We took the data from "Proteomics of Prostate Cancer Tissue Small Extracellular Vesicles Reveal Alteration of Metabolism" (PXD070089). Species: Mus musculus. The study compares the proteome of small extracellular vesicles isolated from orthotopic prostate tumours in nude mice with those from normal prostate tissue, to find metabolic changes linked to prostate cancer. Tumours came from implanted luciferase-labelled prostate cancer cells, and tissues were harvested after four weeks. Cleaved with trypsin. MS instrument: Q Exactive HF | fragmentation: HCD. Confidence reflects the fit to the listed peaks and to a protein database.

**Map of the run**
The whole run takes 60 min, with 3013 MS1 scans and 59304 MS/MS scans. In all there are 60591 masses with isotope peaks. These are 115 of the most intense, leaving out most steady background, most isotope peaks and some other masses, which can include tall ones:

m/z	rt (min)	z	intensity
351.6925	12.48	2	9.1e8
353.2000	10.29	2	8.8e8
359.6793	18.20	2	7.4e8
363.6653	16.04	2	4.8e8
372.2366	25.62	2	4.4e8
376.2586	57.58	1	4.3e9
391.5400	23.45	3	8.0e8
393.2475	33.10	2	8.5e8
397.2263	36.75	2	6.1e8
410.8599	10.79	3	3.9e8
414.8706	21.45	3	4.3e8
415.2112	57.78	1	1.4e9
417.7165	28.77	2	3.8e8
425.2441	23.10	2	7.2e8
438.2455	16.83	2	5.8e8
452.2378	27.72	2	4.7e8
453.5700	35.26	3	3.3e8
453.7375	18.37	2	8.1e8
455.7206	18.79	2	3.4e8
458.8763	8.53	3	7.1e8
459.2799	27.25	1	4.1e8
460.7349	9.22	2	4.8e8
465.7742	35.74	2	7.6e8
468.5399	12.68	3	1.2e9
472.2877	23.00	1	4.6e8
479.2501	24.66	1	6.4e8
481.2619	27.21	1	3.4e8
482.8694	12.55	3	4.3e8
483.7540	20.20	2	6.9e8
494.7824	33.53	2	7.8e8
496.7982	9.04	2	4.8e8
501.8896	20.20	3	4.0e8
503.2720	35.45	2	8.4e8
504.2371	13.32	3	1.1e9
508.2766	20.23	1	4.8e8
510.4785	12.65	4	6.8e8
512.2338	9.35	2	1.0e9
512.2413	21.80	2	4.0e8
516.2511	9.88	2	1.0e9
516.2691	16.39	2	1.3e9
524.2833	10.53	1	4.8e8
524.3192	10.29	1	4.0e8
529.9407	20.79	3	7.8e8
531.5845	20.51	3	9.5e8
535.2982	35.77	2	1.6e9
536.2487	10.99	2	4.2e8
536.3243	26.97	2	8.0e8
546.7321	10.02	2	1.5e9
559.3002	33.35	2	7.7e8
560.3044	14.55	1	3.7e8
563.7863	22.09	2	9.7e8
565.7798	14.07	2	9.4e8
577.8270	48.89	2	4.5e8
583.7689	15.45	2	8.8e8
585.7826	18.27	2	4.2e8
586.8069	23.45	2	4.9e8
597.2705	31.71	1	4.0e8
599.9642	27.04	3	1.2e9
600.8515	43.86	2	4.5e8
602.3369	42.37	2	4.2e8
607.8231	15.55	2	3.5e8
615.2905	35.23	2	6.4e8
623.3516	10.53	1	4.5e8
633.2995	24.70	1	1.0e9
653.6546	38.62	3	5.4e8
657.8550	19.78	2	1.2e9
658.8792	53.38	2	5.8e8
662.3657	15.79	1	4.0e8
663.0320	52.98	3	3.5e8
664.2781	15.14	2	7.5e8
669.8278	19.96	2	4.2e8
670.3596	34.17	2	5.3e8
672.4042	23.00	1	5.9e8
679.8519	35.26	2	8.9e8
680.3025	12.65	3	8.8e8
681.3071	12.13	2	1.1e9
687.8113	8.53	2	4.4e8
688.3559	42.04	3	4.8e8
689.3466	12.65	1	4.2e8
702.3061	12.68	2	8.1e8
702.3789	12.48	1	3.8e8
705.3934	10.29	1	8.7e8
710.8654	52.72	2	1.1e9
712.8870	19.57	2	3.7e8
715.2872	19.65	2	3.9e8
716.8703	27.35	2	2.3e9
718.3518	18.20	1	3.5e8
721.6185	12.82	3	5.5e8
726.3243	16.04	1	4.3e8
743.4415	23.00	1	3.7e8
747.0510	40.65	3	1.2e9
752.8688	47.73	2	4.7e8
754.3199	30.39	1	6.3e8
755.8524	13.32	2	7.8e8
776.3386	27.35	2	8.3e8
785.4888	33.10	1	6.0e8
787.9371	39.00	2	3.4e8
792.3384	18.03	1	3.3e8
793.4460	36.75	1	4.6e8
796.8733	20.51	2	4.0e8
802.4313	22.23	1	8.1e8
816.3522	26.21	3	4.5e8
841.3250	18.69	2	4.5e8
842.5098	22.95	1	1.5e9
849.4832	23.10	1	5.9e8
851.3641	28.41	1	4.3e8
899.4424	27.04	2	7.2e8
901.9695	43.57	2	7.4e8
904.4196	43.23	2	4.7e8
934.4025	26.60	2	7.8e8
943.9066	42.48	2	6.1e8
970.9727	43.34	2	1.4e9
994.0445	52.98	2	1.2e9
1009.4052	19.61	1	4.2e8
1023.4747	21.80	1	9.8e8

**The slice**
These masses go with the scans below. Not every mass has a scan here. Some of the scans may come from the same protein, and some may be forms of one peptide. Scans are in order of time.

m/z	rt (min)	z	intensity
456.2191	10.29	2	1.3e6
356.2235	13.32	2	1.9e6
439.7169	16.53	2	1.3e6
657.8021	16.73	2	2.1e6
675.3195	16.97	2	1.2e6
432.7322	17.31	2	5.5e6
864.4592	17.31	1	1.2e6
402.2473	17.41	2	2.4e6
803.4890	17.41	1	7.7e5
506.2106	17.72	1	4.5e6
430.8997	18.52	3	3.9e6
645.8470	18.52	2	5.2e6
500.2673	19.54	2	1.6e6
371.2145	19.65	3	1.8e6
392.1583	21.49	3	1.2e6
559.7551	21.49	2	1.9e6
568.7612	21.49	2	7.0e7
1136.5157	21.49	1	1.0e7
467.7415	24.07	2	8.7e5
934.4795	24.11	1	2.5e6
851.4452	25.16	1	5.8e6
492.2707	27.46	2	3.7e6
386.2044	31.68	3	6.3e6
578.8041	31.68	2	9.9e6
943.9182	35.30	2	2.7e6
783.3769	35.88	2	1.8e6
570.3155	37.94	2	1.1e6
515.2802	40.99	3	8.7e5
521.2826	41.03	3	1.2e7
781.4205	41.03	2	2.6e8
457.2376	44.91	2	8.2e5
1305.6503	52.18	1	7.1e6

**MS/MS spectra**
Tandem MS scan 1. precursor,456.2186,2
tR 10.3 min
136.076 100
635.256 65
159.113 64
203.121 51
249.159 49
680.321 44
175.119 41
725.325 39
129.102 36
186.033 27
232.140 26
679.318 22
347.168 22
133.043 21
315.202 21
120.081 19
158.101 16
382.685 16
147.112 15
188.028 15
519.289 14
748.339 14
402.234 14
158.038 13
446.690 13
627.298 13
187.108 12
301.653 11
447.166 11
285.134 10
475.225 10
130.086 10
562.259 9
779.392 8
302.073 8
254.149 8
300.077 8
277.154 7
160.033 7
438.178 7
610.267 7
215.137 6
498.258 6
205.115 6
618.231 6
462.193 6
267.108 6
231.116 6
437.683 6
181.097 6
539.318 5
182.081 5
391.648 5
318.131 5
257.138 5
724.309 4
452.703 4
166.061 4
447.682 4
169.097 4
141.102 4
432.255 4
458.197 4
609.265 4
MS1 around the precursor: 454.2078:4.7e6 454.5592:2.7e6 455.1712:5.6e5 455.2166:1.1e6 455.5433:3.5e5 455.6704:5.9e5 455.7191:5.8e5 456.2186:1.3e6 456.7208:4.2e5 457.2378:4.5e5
Peak labels:
147.11 y1
315.20 y3
402.23 y4
562.26 y5
725.33 y6
187.11 b2
129.10 y1-18
130.09 y1-17
169.10 b2-18
159.11 a2
133.04 immonium C(cam)
136.08 immonium Y
ID: SVYC[+57.0215]SPAK (confidence 85%)
Protein: Sarcoplasmic/endoplasmic reticulum calcium ATPase 1 (Atp2a1, Q8R429)

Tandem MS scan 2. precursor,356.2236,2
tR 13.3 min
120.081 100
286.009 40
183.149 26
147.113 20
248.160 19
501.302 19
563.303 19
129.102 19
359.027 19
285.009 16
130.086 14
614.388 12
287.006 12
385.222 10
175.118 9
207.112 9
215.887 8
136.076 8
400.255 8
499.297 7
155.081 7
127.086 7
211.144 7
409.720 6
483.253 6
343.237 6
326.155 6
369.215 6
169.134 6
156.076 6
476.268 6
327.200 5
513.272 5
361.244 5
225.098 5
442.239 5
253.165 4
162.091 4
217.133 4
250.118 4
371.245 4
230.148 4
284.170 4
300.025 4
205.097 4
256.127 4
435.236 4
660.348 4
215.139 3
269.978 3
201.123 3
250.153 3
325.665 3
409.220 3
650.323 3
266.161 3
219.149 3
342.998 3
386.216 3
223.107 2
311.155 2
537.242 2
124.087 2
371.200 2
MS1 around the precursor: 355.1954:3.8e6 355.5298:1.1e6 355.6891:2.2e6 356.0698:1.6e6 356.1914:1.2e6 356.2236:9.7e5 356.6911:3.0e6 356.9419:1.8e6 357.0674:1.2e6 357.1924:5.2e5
Peak labels:
147.11 y1
343.24 y3
400.26 y4
501.30 y5
614.39 y6
211.14 b2
369.22 b4
129.10 y1-18
130.09 y1-17
183.15 a2
256.13 int. TGP
ID: PLTGPVK (confidence 98%)
Protein: Sarcoplasmic/endoplasmic reticulum calcium ATPase 1 (Atp2a1, Q8R429)

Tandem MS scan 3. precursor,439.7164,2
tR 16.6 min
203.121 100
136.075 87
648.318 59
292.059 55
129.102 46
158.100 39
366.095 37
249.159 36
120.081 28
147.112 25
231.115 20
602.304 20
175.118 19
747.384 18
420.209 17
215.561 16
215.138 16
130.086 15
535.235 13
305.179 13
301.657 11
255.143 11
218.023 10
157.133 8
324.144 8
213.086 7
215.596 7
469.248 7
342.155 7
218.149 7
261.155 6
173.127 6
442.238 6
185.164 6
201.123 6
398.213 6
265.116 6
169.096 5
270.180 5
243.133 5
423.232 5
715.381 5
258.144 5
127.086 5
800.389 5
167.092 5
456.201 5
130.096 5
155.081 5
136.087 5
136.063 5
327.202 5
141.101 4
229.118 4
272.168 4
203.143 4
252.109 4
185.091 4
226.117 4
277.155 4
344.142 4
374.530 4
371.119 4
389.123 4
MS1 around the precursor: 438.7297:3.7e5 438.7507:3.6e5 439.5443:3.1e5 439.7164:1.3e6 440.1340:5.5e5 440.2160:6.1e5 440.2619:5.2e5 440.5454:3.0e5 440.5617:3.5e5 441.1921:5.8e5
Peak labels:
147.11 y1
218.15 y2
305.18 y3
420.21 y4
535.24 y5
648.32 y6
747.38 y7
231.12 b2
129.10 y1-18
130.09 y1-17
201.12 y2-17
203.12 a2
344.14 int. LDD
ID: MVLDDSAK (confidence 99%)
Protein: Sarcoplasmic/endoplasmic reticulum calcium ATPase 1 (Atp2a1, Q8R429)

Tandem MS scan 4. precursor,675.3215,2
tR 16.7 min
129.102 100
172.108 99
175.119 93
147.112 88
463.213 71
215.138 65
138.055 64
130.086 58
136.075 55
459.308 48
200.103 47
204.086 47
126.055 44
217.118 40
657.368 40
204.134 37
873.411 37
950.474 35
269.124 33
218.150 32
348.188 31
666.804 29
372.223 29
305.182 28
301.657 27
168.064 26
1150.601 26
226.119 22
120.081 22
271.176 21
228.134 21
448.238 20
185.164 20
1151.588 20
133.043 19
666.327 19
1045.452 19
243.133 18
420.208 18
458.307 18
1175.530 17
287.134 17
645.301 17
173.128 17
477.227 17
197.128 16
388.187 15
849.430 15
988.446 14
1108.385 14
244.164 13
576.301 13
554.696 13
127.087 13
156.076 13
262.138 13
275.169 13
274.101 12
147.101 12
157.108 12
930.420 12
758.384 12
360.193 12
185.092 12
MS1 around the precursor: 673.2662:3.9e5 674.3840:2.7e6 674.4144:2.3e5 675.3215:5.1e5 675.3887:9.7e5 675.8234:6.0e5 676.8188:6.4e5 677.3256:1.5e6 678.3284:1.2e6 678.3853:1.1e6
Against scan 3, this peptide measures about 471.21 Da heavier. Recurring here: scan 3's y1, y2 and y3.
Peak labels:
147.11 y1
218.15 y2
305.18 y3
477.23 y4
645.30 b5
758.38 b6
873.41 b7
1045.45 b8
129.10 y1-18
130.09 y1-17
1175.53 y10-18
269.12 b2-17
666.80 precursor-17^2+
ID: REEMVLDD[+57.0215]SAK (confidence 65%); or REEMVLD[+57.0215]DSAK (confidence 5%)
Localization is not certain.
Protein: Sarcoplasmic/endoplasmic reticulum calcium ATPase 1 (Atp2a1, Q8R429), if the peptide is right

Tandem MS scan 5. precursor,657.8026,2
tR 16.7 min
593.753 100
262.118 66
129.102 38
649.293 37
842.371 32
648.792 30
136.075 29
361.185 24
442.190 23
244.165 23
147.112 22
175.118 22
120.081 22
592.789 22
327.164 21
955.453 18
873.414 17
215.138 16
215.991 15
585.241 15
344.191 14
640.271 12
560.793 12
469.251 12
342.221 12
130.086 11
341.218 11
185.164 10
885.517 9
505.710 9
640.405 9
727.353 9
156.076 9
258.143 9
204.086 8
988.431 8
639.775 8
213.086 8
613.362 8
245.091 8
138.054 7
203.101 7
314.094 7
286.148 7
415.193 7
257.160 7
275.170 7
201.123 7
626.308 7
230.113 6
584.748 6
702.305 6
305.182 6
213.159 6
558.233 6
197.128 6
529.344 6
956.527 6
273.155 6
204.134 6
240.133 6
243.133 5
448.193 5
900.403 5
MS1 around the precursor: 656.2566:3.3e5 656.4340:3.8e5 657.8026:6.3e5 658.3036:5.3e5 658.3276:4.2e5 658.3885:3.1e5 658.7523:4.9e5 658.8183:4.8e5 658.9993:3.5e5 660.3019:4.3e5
Peak labels:
147.11 y1
305.18 y3
442.19 y4
900.40 y8
286.15 b2
415.19 b3
873.41 b7
505.71 b8^2+
584.75 b10^2+
129.10 y1-18
130.09 y1-17
201.12 y2-17
648.79 precursor-18^2+
649.29 precursor-17^2+
ID: REEMVLDDSAK, carrying a sodium ion in place of a proton (+21.982 Da) at an undetermined site (confidence 90%)
Protein: Sarcoplasmic/endoplasmic reticulum calcium ATPase 1 (Atp2a1, Q8R429)

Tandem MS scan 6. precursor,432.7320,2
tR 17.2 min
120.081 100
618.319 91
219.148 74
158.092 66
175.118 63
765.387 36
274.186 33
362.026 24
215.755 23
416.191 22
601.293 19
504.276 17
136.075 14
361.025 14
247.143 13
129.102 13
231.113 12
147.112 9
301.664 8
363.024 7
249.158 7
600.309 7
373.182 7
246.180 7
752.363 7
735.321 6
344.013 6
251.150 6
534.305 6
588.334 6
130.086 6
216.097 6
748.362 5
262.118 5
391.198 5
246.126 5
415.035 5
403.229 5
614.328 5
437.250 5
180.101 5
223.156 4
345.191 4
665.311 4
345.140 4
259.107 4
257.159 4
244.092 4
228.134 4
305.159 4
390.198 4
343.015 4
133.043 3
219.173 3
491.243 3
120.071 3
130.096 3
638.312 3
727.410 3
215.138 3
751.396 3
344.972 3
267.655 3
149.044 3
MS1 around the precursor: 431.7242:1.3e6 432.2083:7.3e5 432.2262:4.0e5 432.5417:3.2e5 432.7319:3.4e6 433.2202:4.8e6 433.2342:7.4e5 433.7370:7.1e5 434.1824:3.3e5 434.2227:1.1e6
Peak labels:
175.12 y1
274.19 y2
403.23 y3
504.28 y4
618.32 y5
765.39 y6
247.14 b2
158.09 y1-17
257.16 y2-17
600.31 y5-18
601.29 y5-17
748.36 y6-17
219.15 a2
216.10 int. NT
262.12 int. FN
345.14 int. NTE
120.08 immonium F
ID: VFNTEVR (confidence 99%)
Protein: Sarcoplasmic/endoplasmic reticulum calcium ATPase 1 (Atp2a1, Q8R429)

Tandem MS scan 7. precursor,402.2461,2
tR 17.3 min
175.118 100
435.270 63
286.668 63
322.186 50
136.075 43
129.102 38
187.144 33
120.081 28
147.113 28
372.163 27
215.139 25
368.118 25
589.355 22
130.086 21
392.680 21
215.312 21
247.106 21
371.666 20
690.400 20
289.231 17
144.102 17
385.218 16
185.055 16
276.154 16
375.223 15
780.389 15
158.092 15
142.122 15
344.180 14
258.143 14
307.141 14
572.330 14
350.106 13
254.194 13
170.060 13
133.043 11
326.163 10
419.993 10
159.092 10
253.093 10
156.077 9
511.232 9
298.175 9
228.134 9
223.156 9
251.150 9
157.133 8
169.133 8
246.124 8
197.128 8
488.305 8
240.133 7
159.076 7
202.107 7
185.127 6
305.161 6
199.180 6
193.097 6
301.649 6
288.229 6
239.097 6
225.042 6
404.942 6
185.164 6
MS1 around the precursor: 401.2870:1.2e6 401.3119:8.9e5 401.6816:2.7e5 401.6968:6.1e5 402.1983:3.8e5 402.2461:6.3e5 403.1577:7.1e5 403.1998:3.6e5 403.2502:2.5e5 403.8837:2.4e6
Peak labels:
147.11 y1
276.15 y2
375.22 y3
488.31 y4
589.36 y5
690.40 y6
215.14 b2
129.10 y1-18
130.09 y1-17
258.14 y2-18
572.33 y5-17
286.67 y5-17^2+
197.13 b2-18
298.18 b3-18
187.14 a2
ID: LTTLVEK (confidence 99%)
Protein: Sarcoplasmic/endoplasmic reticulum calcium ATPase 1 (Atp2a1, Q8R429)

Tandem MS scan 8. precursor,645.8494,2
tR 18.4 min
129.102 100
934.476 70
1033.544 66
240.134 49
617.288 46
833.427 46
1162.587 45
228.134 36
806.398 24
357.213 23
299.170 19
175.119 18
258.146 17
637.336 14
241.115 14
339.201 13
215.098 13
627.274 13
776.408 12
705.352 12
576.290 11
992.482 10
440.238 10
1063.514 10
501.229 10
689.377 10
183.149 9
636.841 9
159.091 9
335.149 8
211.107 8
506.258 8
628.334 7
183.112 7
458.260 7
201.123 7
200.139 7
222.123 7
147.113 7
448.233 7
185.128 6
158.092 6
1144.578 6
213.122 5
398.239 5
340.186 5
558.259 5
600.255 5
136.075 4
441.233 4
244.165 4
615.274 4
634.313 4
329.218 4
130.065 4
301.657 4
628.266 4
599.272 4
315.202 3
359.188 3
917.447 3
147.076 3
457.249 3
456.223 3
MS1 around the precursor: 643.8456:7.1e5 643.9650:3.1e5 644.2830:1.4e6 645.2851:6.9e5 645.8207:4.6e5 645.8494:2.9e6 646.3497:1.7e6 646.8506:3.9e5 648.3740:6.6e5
Peak labels:
175.12 y1
335.15 y2
448.23 y3
576.29 y4
689.38 y5
776.41 y6
833.43 y7
934.48 y8
1033.54 y9
1162.59 y10
258.15 b2
357.21 b3
458.26 b4
301.66 b6^2+
158.09 y1-17
917.45 y8-17
1144.58 y10-18
240.13 b2-18
241.12 b2-17
339.20 b3-18
340.19 b3-17
441.23 b4-17
329.22 a3
636.84 precursor-18^2+
637.34 precursor-17^2+
183.11 int. VT-18
201.12 int. VT
ID: KEVTGSIQLC[+57.0215]R (confidence 90%)
Protein: Sarcoplasmic/endoplasmic reticulum calcium ATPase 1 (Atp2a1, Q8R429)
Probably mixed in: INAWTAQSNSAK [z=2] - y1 147.11, b2 228.13, b3 299.17, y5 506.26, y6 634.31, y7 705.35, y8 806.40, y9 992.48, y10 1063.51

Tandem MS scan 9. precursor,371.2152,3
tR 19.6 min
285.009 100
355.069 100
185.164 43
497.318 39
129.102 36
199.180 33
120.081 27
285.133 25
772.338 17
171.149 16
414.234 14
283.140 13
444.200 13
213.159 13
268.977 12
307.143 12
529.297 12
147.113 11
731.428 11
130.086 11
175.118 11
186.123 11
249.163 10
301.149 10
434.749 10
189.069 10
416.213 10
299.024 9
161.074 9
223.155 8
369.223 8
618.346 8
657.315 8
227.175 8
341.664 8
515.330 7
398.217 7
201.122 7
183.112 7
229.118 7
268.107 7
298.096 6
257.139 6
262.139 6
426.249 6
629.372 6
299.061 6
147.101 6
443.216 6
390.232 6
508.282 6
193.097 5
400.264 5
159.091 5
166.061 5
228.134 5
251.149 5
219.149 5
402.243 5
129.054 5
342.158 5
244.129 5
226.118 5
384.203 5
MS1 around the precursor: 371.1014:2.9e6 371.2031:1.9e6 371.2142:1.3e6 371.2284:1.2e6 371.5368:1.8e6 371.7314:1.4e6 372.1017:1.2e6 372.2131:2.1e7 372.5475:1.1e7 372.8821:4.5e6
Peak labels:
147.11 y1
400.26 y3
497.32 y4
249.16 y4^2+
129.10 y1-18
130.09 y1-17
171.15 a2
ID: VVGMLDPPRK (confidence 35%)
Protein: Sarcoplasmic/endoplasmic reticulum calcium ATPase 1 (Atp2a1, Q8R429), if the peptide is right

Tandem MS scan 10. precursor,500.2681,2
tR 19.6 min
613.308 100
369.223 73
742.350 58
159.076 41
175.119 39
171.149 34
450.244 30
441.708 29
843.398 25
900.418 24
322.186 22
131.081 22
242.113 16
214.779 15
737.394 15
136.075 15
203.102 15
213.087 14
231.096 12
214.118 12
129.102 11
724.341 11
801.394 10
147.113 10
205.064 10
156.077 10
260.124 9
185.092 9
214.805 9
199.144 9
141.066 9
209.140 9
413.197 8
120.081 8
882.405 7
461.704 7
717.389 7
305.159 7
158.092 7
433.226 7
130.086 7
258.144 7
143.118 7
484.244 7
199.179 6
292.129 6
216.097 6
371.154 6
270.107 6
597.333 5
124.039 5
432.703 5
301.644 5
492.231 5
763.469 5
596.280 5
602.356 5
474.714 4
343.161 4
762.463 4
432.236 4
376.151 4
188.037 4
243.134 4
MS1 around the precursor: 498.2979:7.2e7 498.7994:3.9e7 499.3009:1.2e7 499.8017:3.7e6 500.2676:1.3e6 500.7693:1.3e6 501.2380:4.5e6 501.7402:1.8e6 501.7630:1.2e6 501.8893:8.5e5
Peak labels:
175.12 y1
369.22 y3
597.33 y5
801.39 y7
199.14 b2
158.09 y1-17
737.39 y7-64
171.15 a2
376.15 int. M[+15.9949]LD
ID: VVGM[+15.9949]LDPPR (confidence 98%)
Protein: Sarcoplasmic/endoplasmic reticulum calcium ATPase 1 (Atp2a1, Q8R429)

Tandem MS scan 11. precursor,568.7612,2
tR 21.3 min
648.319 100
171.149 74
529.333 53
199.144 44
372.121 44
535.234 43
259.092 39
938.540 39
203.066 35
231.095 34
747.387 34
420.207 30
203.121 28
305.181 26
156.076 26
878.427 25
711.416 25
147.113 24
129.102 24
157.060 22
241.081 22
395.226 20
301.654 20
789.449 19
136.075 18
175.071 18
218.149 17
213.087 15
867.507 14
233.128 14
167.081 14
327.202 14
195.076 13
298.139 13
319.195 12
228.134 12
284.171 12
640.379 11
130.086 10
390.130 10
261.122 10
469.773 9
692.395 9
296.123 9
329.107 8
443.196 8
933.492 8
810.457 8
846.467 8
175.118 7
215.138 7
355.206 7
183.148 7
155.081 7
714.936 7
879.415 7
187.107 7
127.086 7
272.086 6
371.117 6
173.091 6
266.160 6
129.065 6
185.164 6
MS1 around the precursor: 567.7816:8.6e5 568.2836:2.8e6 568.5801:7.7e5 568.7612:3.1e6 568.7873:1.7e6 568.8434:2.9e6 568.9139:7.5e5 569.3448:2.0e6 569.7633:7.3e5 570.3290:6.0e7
Compared with scan 3, the neutral mass is about 258.09 Da heavier. Shared peaks include scan 3's y1, y2, y3, y4, y5, y6 and y7.
Peak labels:
147.11 y1
218.15 y2
305.18 y3
420.21 y4
535.23 y5
648.32 y6
747.39 y7
878.43 y8
259.09 b2
390.13 b3
129.10 y1-18
130.09 y1-17
241.08 b2-18
372.12 b3-18
231.10 a2
ID: EEMVLDDSAK (confidence 99%)
Protein: Sarcoplasmic/endoplasmic reticulum calcium ATPase 1 (Atp2a1, Q8R429)

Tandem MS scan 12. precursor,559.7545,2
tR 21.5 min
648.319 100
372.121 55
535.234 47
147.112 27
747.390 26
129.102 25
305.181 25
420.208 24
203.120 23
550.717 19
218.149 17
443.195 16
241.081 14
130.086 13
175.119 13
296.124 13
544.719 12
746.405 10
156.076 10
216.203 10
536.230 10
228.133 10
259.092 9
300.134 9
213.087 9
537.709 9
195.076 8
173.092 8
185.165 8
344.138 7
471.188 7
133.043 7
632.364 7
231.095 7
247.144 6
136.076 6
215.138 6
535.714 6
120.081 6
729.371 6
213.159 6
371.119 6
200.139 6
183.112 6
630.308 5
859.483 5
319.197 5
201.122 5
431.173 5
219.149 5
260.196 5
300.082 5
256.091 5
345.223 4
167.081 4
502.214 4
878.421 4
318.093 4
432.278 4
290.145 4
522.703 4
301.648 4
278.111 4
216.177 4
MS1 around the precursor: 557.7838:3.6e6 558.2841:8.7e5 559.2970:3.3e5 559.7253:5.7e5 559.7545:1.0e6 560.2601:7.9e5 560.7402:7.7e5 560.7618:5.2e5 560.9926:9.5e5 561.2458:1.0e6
Peak labels:
147.11 y1
218.15 y2
305.18 y3
420.21 y4
535.23 y5
648.32 y6
747.39 y7
878.42 y8
241.08 b2
372.12 b3
471.19 b4
129.10 y1-18
130.09 y1-17
200.14 y2-18
201.12 y2-17
630.31 y6-18
729.37 y7-18
213.09 a2
443.20 a4
185.17 int. VL-28
213.16 int. VL
300.08 int. DDS-18
318.09 int. DDS
431.17 int. LDDS
ID: EE[-18.0106]MVLDDSAK (confidence 45%); or E[-18.0106]EMVLDDSAK (confidence 45%)
Localization is not certain.
Protein: Sarcoplasmic/endoplasmic reticulum calcium ATPase 1 (Atp2a1, Q8R429)

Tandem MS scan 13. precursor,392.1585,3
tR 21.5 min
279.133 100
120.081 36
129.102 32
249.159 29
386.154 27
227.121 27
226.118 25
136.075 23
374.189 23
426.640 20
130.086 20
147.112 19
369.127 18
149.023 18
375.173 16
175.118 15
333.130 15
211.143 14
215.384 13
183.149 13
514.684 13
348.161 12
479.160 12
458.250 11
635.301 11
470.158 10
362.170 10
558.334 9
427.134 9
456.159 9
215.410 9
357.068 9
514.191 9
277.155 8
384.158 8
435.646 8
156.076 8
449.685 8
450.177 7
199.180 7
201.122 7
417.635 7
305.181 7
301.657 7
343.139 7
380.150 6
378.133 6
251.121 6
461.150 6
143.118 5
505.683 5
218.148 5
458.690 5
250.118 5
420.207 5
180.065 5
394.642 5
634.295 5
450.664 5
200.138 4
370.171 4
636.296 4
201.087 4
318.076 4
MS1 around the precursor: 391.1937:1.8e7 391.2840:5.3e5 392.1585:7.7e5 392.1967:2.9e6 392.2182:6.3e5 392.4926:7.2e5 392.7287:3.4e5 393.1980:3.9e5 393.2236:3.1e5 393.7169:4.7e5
Peak labels:
147.11 y1
218.15 y2
305.18 y3
420.21 y4
458.69 y8^2+
129.10 y1-18
130.09 y1-17
200.14 y2-18
201.12 y2-17
449.69 y8-18^2+
450.18 y8-17^2+
386.15 precursor-18^3+
ID: EEMVLDDSAK plus a calcium ion in place of two protons (+37.947 Da), site not determined (confidence 40%)
Protein: Sarcoplasmic/endoplasmic reticulum calcium ATPase 1 (Atp2a1, Q8R429), if the peptide is right

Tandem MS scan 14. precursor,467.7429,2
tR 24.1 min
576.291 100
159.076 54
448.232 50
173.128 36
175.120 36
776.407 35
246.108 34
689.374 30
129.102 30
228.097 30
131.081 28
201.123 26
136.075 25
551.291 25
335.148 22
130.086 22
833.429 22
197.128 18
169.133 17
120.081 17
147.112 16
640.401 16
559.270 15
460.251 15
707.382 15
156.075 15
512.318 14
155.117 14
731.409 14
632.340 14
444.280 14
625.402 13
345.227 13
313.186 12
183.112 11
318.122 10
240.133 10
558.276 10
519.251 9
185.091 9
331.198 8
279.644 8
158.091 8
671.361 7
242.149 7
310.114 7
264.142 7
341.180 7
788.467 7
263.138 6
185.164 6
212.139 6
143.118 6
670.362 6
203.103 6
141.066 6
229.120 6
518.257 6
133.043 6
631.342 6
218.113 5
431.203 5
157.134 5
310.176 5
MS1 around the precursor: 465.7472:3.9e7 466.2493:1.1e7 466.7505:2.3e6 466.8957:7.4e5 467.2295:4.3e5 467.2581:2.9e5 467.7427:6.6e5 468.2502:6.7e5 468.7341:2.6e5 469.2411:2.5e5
Against scan 8, this peptide measures about 356.21 Da lighter. Shared peaks include that scan's y1, y2, y3, y4, y5, y6 and y7.
Peak labels:
175.12 y1
335.15 y2
448.23 y3
576.29 y4
689.37 y5
776.41 y6
833.43 y7
159.08 b2
246.11 b3
158.09 y1-17
318.12 y2-17
431.20 y3-17
558.28 y4-18
141.07 b2-18
228.10 b3-18
341.18 b4-18
131.08 a2
218.11 a3
173.13 int. SI-28
183.11 int. SI-18
201.12 int. SI
242.15 int. IQ
133.04 immonium C(cam)
ID: TGSIQLC[+57.0215]R (confidence 99%)
Protein: Sarcoplasmic/endoplasmic reticulum calcium ATPase 1 (Atp2a1, Q8R429)

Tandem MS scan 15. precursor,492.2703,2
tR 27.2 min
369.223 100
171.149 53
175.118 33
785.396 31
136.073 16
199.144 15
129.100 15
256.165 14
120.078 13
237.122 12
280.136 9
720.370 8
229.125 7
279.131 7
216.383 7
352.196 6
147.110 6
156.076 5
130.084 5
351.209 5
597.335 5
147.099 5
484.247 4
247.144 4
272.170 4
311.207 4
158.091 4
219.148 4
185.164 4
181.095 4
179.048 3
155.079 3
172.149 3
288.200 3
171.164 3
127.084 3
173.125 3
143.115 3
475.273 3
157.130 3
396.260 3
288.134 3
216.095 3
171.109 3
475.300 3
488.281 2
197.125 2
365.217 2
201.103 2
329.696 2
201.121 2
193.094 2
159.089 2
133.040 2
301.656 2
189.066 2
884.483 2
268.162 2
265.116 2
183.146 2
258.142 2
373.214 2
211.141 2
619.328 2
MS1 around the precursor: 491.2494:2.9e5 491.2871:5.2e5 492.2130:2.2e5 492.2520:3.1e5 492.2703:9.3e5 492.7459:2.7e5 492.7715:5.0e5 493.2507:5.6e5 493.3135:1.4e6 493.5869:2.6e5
Compared with scan 10, this peptide measures about 16.00 Da lighter. Shared peaks include scan 10's b2, y1, y3 and y5. Moved by the same mass: scan 10's y7 to 785.40.
Peak labels:
175.12 y1
272.17 y2
369.22 y3
484.25 y4
597.34 y5
785.40 y7
199.14 b2
256.17 b3
158.09 y1-17
352.20 y3-17
171.15 a2
288.13 int. VGM
ID: VVGMLDPPR (confidence 99%)
Protein: Sarcoplasmic/endoplasmic reticulum calcium ATPase 1 (Atp2a1, Q8R429)

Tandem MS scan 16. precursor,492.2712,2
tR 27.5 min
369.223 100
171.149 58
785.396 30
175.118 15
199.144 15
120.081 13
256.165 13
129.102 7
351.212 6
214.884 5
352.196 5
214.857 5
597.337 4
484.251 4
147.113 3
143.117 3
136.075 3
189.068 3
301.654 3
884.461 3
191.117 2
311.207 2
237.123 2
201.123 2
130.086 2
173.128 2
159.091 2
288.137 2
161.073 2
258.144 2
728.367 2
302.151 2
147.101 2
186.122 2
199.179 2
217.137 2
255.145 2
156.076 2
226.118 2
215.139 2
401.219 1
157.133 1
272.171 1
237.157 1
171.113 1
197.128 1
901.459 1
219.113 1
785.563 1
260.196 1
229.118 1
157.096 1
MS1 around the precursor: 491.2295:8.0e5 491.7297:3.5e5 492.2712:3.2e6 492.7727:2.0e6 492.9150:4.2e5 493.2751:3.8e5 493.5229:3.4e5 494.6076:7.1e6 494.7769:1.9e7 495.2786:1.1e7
The same precursor as scan 15 and at about the same time. Shared peaks include scan 15's b2, b3, y1, y2, y3, y4, y5 and y7.
Peak labels:
175.12 y1
272.17 y2
369.22 y3
484.25 y4
597.34 y5
728.37 y6
785.40 y7
884.46 y8
199.14 b2
256.17 b3
255.15 y2-17
351.21 y3-18
352.20 y3-17
171.15 a2
129.10 int. VG-28
157.10 int. VG
161.07 int. GM-28
189.07 int. GM
201.12 int. LD-28
229.12 int. LD
288.14 int. VGM
302.15 int. GML
401.22 int. VGML
ID: VVGMLDPPR (confidence 99%)
Protein: Sarcoplasmic/endoplasmic reticulum calcium ATPase 1 (Atp2a1, Q8R429)

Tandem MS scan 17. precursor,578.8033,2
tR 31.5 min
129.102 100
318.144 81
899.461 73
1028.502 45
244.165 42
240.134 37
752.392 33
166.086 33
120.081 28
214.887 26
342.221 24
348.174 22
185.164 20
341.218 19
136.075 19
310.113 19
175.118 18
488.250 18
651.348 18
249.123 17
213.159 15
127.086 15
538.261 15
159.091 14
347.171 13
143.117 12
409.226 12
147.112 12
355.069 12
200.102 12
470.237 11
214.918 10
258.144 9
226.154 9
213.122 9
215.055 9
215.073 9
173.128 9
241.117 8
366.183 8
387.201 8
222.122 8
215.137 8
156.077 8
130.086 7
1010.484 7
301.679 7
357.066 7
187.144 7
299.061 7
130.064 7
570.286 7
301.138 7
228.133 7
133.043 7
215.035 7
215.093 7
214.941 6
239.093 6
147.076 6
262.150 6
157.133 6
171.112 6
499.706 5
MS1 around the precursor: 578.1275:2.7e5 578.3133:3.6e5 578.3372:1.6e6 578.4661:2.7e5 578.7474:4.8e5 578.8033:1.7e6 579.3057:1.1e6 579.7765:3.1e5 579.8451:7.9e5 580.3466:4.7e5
Peak labels:
175.12 y1
262.15 y2
538.26 y4
651.35 y5
752.39 y6
899.46 y7
1028.50 y8
258.14 b2
1010.48 y8-18
240.13 b2-18
241.12 b2-17
387.20 b3-18
488.25 b4-18
366.18 b6-17^2+
570.29 precursor-17^2+
120.08 immonium F
ID: KEFTLEFSR (confidence 99%)
Protein: Sarcoplasmic/endoplasmic reticulum calcium ATPase 1 (Atp2a1, Q8R429) (or a close relative)

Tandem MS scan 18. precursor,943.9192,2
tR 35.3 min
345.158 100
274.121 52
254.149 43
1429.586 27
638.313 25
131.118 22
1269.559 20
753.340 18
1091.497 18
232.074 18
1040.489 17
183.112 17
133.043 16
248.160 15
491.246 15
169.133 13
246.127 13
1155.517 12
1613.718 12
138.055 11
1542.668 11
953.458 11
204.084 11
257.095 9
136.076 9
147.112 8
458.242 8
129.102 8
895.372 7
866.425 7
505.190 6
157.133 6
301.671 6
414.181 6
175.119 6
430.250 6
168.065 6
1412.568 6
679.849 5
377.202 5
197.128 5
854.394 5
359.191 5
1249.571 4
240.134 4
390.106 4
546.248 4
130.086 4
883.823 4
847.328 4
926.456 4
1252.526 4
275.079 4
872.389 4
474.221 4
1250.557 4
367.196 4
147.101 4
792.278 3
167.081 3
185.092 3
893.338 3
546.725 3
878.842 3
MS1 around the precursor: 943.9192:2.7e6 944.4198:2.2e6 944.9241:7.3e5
Peak labels:
147.11 y1
248.16 y2
377.20 y3
491.25 y4
638.31 y5
753.34 y6
866.43 y7
953.46 y8
1040.49 y9
1155.52 y10
1269.56 y11
1429.59 y12
1542.67 y13
1613.72 y14
274.12 b2
345.16 b3
458.24 b4
129.10 y1-18
130.09 y1-17
359.19 y3-18
474.22 y4-17
1252.53 y11-17
1412.57 y12-17
246.13 a2
430.25 a4
232.07 int. C[+57.0215]A
275.08 int. C[+57.0215]N
390.11 int. C[+57.0215]ND
505.19 int. C[+57.0215]ALC[+57.0215]
133.04 immonium C(cam)
ID: IC[+57.0215]ALC[+57.0215]NDSSLDFNETK (confidence 99%)
Protein: Sarcoplasmic/endoplasmic reticulum calcium ATPase 1 (Atp2a1, Q8R429)

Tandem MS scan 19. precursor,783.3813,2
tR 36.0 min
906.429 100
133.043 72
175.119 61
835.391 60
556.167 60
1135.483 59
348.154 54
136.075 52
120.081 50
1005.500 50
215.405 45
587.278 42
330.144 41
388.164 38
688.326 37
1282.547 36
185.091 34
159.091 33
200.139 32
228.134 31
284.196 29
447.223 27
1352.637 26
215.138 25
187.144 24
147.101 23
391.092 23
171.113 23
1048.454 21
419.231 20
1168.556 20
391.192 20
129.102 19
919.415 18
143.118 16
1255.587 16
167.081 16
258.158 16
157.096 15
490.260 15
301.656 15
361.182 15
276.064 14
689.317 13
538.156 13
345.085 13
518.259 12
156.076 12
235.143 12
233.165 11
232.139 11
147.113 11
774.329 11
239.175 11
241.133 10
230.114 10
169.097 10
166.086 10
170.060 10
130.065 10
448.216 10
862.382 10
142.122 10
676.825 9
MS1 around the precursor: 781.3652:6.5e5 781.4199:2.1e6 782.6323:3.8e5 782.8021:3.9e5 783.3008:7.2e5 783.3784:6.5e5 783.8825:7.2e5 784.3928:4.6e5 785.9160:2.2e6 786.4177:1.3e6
Peak labels:
175.12 y1
391.19 y3
490.26 y4
919.42 y7
1048.45 y8
1135.48 y9
1282.55 y10
171.11 b2
284.20 b3
689.32 y11-18^2+
143.12 a2
120.08 immonium F
ID: IGIFSENEE[+57.0215]VTDR (confidence 15%); or IGIFSENE[+57.0215]EVTDR (confidence 15%)
Localization is not certain.
Protein: Sarcoplasmic/endoplasmic reticulum calcium ATPase 1 (Atp2a1, Q8R429), if the peptide is right

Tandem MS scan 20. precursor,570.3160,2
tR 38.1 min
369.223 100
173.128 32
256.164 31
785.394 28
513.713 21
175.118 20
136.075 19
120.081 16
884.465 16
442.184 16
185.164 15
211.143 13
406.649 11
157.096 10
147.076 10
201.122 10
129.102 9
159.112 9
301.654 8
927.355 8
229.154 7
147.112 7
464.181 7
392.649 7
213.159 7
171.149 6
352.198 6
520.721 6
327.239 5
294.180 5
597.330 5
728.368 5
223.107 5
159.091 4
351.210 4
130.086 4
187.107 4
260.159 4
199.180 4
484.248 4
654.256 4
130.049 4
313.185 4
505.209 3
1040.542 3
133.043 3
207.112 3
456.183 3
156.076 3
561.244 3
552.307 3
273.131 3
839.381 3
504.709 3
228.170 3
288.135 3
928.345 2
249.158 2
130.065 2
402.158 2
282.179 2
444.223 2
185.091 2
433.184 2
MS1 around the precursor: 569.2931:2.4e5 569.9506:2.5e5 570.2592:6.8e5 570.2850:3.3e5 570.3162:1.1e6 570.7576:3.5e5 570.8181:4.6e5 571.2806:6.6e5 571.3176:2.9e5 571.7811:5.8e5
Relative to scan 16, the neutral mass is about 156.09 Da heavier. The peaks in common include that scan's y1, y3, y4, y5, y6, y7 and y8.
Peak labels:
175.12 y1
369.22 y3
484.25 y4
597.33 y5
728.37 y6
785.39 y7
884.47 y8
1040.54 y10
157.10 b2
256.16 b3
351.21 y3-18
352.20 y3-17
129.10 a2
228.17 a3
288.14 int. VGM
313.19 int. GVVG
ID: VGVVGMLDPPR (confidence 99%)
Protein: Sarcoplasmic/endoplasmic reticulum calcium ATPase 1 (Atp2a1, Q8R429)

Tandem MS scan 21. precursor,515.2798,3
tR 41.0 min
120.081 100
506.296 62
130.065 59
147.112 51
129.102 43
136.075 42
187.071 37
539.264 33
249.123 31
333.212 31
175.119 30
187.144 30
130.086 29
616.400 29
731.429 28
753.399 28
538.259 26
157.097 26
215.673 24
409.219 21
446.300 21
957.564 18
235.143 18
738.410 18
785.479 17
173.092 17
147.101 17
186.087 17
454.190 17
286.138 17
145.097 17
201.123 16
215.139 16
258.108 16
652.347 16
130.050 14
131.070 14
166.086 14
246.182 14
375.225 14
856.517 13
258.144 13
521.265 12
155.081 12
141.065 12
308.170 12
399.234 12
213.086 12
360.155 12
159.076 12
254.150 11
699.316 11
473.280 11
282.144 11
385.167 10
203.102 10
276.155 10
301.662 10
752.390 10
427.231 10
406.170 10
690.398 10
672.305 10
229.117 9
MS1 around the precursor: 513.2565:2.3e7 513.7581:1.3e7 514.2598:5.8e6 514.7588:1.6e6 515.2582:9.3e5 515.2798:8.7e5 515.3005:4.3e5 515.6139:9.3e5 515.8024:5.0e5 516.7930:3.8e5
Peak labels:
147.11 y1
276.16 y2
375.23 y3
785.48 y7
856.52 y8
957.56 y9
157.10 b2
286.14 b3
130.09 y1-17
129.10 a2
258.14 a3
ID: VGEATETALT[-18.0106]TLVEK (confidence 35%); or VGEATETALTT[-18.0106]LVEK (confidence 35%)
Localization is not certain.
Protein: Sarcoplasmic/endoplasmic reticulum calcium ATPase 1 (Atp2a1, Q8R429), if the peptide is right

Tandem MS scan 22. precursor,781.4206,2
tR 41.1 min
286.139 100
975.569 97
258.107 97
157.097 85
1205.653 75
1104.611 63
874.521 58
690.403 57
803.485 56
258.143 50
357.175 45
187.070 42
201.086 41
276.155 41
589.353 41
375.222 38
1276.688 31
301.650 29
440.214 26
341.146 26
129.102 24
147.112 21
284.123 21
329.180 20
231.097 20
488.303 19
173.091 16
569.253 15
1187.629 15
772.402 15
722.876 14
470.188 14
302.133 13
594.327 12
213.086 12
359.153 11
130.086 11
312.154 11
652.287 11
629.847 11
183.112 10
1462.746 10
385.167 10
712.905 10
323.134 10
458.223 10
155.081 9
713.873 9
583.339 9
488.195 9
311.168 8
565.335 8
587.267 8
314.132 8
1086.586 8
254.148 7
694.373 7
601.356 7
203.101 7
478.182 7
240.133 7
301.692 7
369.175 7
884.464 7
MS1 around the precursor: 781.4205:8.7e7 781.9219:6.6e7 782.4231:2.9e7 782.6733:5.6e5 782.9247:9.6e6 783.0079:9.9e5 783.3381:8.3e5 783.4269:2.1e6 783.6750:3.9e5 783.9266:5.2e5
Compared with scan 7, this peptide measures about 758.35 Da heavier. Recurring here: scan 7's y1, y2, y3, y4, y5 and y6.
Peak labels:
147.11 y1
276.16 y2
375.22 y3
488.30 y4
589.35 y5
690.40 y6
803.49 y7
874.52 y8
975.57 y9
1104.61 y10
1205.65 y11
1276.69 y12
1462.75 y14
157.10 b2
286.14 b3
357.18 b4
458.22 b5
587.27 b6
130.09 y1-17
594.33 y11-18^2+
629.85 y12-18^2+
694.37 y13-18^2+
722.88 y14-18^2+
440.21 b5-18
569.25 b6-18
129.10 a2
258.14 a3
329.18 a4
155.08 int. AT-18
173.09 int. AT
187.07 int. GE
201.09 int. EA
203.10 int. TT
213.09 int. TE-18
231.10 int. TE
258.11 int. GEA
284.12 int. EAT-18
302.13 int. EAT
359.15 int. GEAT
ID: VGEATETALTTLVEK (confidence 99%)
Protein: Sarcoplasmic/endoplasmic reticulum calcium ATPase 1 (Atp2a1, Q8R429)

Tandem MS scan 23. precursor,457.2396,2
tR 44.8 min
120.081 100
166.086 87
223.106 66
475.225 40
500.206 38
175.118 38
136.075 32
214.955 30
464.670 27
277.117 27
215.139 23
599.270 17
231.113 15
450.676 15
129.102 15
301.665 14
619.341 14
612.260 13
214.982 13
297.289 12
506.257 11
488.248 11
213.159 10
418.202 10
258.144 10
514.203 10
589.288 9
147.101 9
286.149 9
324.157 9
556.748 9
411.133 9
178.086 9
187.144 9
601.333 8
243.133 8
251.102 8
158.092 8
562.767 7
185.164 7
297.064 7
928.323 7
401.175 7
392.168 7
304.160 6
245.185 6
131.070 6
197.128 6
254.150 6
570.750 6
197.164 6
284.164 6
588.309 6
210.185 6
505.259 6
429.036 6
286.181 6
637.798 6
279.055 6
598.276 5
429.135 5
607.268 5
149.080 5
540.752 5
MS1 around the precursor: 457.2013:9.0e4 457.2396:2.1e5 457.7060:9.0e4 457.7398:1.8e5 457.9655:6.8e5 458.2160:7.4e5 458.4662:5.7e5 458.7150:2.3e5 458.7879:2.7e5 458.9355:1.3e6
Peak labels:
166.09 y1
258.14 b2
506.26 b4
619.34 b5
277.12 y2-18
488.25 b4-18
601.33 b5-18
301.67 b5-17^2+
120.08 immonium F
ID: KEFTLEF (confidence 95%)
Protein: Sarcoplasmic/endoplasmic reticulum calcium ATPase 1 (Atp2a1, Q8R429) (or a close relative)

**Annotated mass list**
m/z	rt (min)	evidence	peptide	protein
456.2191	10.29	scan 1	SVYC[+57.0215]SPAK	Atp2a1
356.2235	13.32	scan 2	PLTGPVK	Atp2a1
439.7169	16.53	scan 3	MVLDDSAK	Atp2a1
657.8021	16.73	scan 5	REEMVLDDSAK, carrying a sodium ion in place of a proton (+21.982 Da) at an undetermined site	Atp2a1
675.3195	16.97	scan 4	REEMVLDD[+57.0215]SAK (uncertain)	Atp2a1, if the peptide is right
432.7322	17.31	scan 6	VFNTEVR	Atp2a1
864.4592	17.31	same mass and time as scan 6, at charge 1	VFNTEVR	Atp2a1
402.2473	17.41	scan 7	LTTLVEK	Atp2a1
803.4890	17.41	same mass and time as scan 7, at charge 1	LTTLVEK	Atp2a1
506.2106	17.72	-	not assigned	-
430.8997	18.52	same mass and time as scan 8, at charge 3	KEVTGSIQLC[+57.0215]R	Atp2a1
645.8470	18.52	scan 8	KEVTGSIQLC[+57.0215]R	Atp2a1
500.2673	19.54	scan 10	VVGM[+15.9949]LDPPR	Atp2a1
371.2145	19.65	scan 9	VVGMLDPPRK (only a guess)	Atp2a1, if the peptide is right
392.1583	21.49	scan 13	EEMVLDDSAK plus a calcium ion in place of two protons (+37.947 Da), site not determined (only a guess)	Atp2a1, if the peptide is right
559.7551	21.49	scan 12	EE[-18.0106]MVLDDSAK (site uncertain)	Atp2a1
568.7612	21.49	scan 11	EEMVLDDSAK	Atp2a1
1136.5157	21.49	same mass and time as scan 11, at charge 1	EEMVLDDSAK	Atp2a1
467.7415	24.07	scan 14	TGSIQLC[+57.0215]R	Atp2a1
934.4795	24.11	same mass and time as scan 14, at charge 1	TGSIQLC[+57.0215]R	Atp2a1
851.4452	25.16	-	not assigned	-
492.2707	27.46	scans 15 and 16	VVGMLDPPR	Atp2a1
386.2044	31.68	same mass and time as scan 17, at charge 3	KEFTLEFSR	Atp2a1 (or a close relative)
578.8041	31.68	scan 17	KEFTLEFSR	Atp2a1 (or a close relative)
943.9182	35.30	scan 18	IC[+57.0215]ALC[+57.0215]NDSSLDFNETK	Atp2a1
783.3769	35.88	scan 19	IGIFSENEE[+57.0215]VTDR (only a guess)	Atp2a1, if the peptide is right
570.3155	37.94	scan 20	VGVVGMLDPPR	Atp2a1
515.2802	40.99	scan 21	VGEATETALT[-18.0106]TLVEK (only a guess)	Atp2a1, if the peptide is right
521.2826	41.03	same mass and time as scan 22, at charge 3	VGEATETALTTLVEK	Atp2a1
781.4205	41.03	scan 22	VGEATETALTTLVEK	Atp2a1
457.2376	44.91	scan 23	KEFTLEF	Atp2a1 (or a close relative)
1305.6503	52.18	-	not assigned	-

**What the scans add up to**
- Scans 1, 2, 3, 5, 6, 7, 8, 10, 11, 12, 14, 15, 16, 17, 18, 20, 22 and 23: 15 peptides of Sarcoplasmic/endoplasmic reticulum calcium ATPase 1 (Atp2a1, Q8R429). These scans cover residues 416-431, 437-451, 454-460, 481-489, 495-502, 536-542, 573-583 and 594-615 of its 994 residues. 2 of the peptides could also come from a close relative. Scans 4, 9, 13, 19 and 21 may belong here too.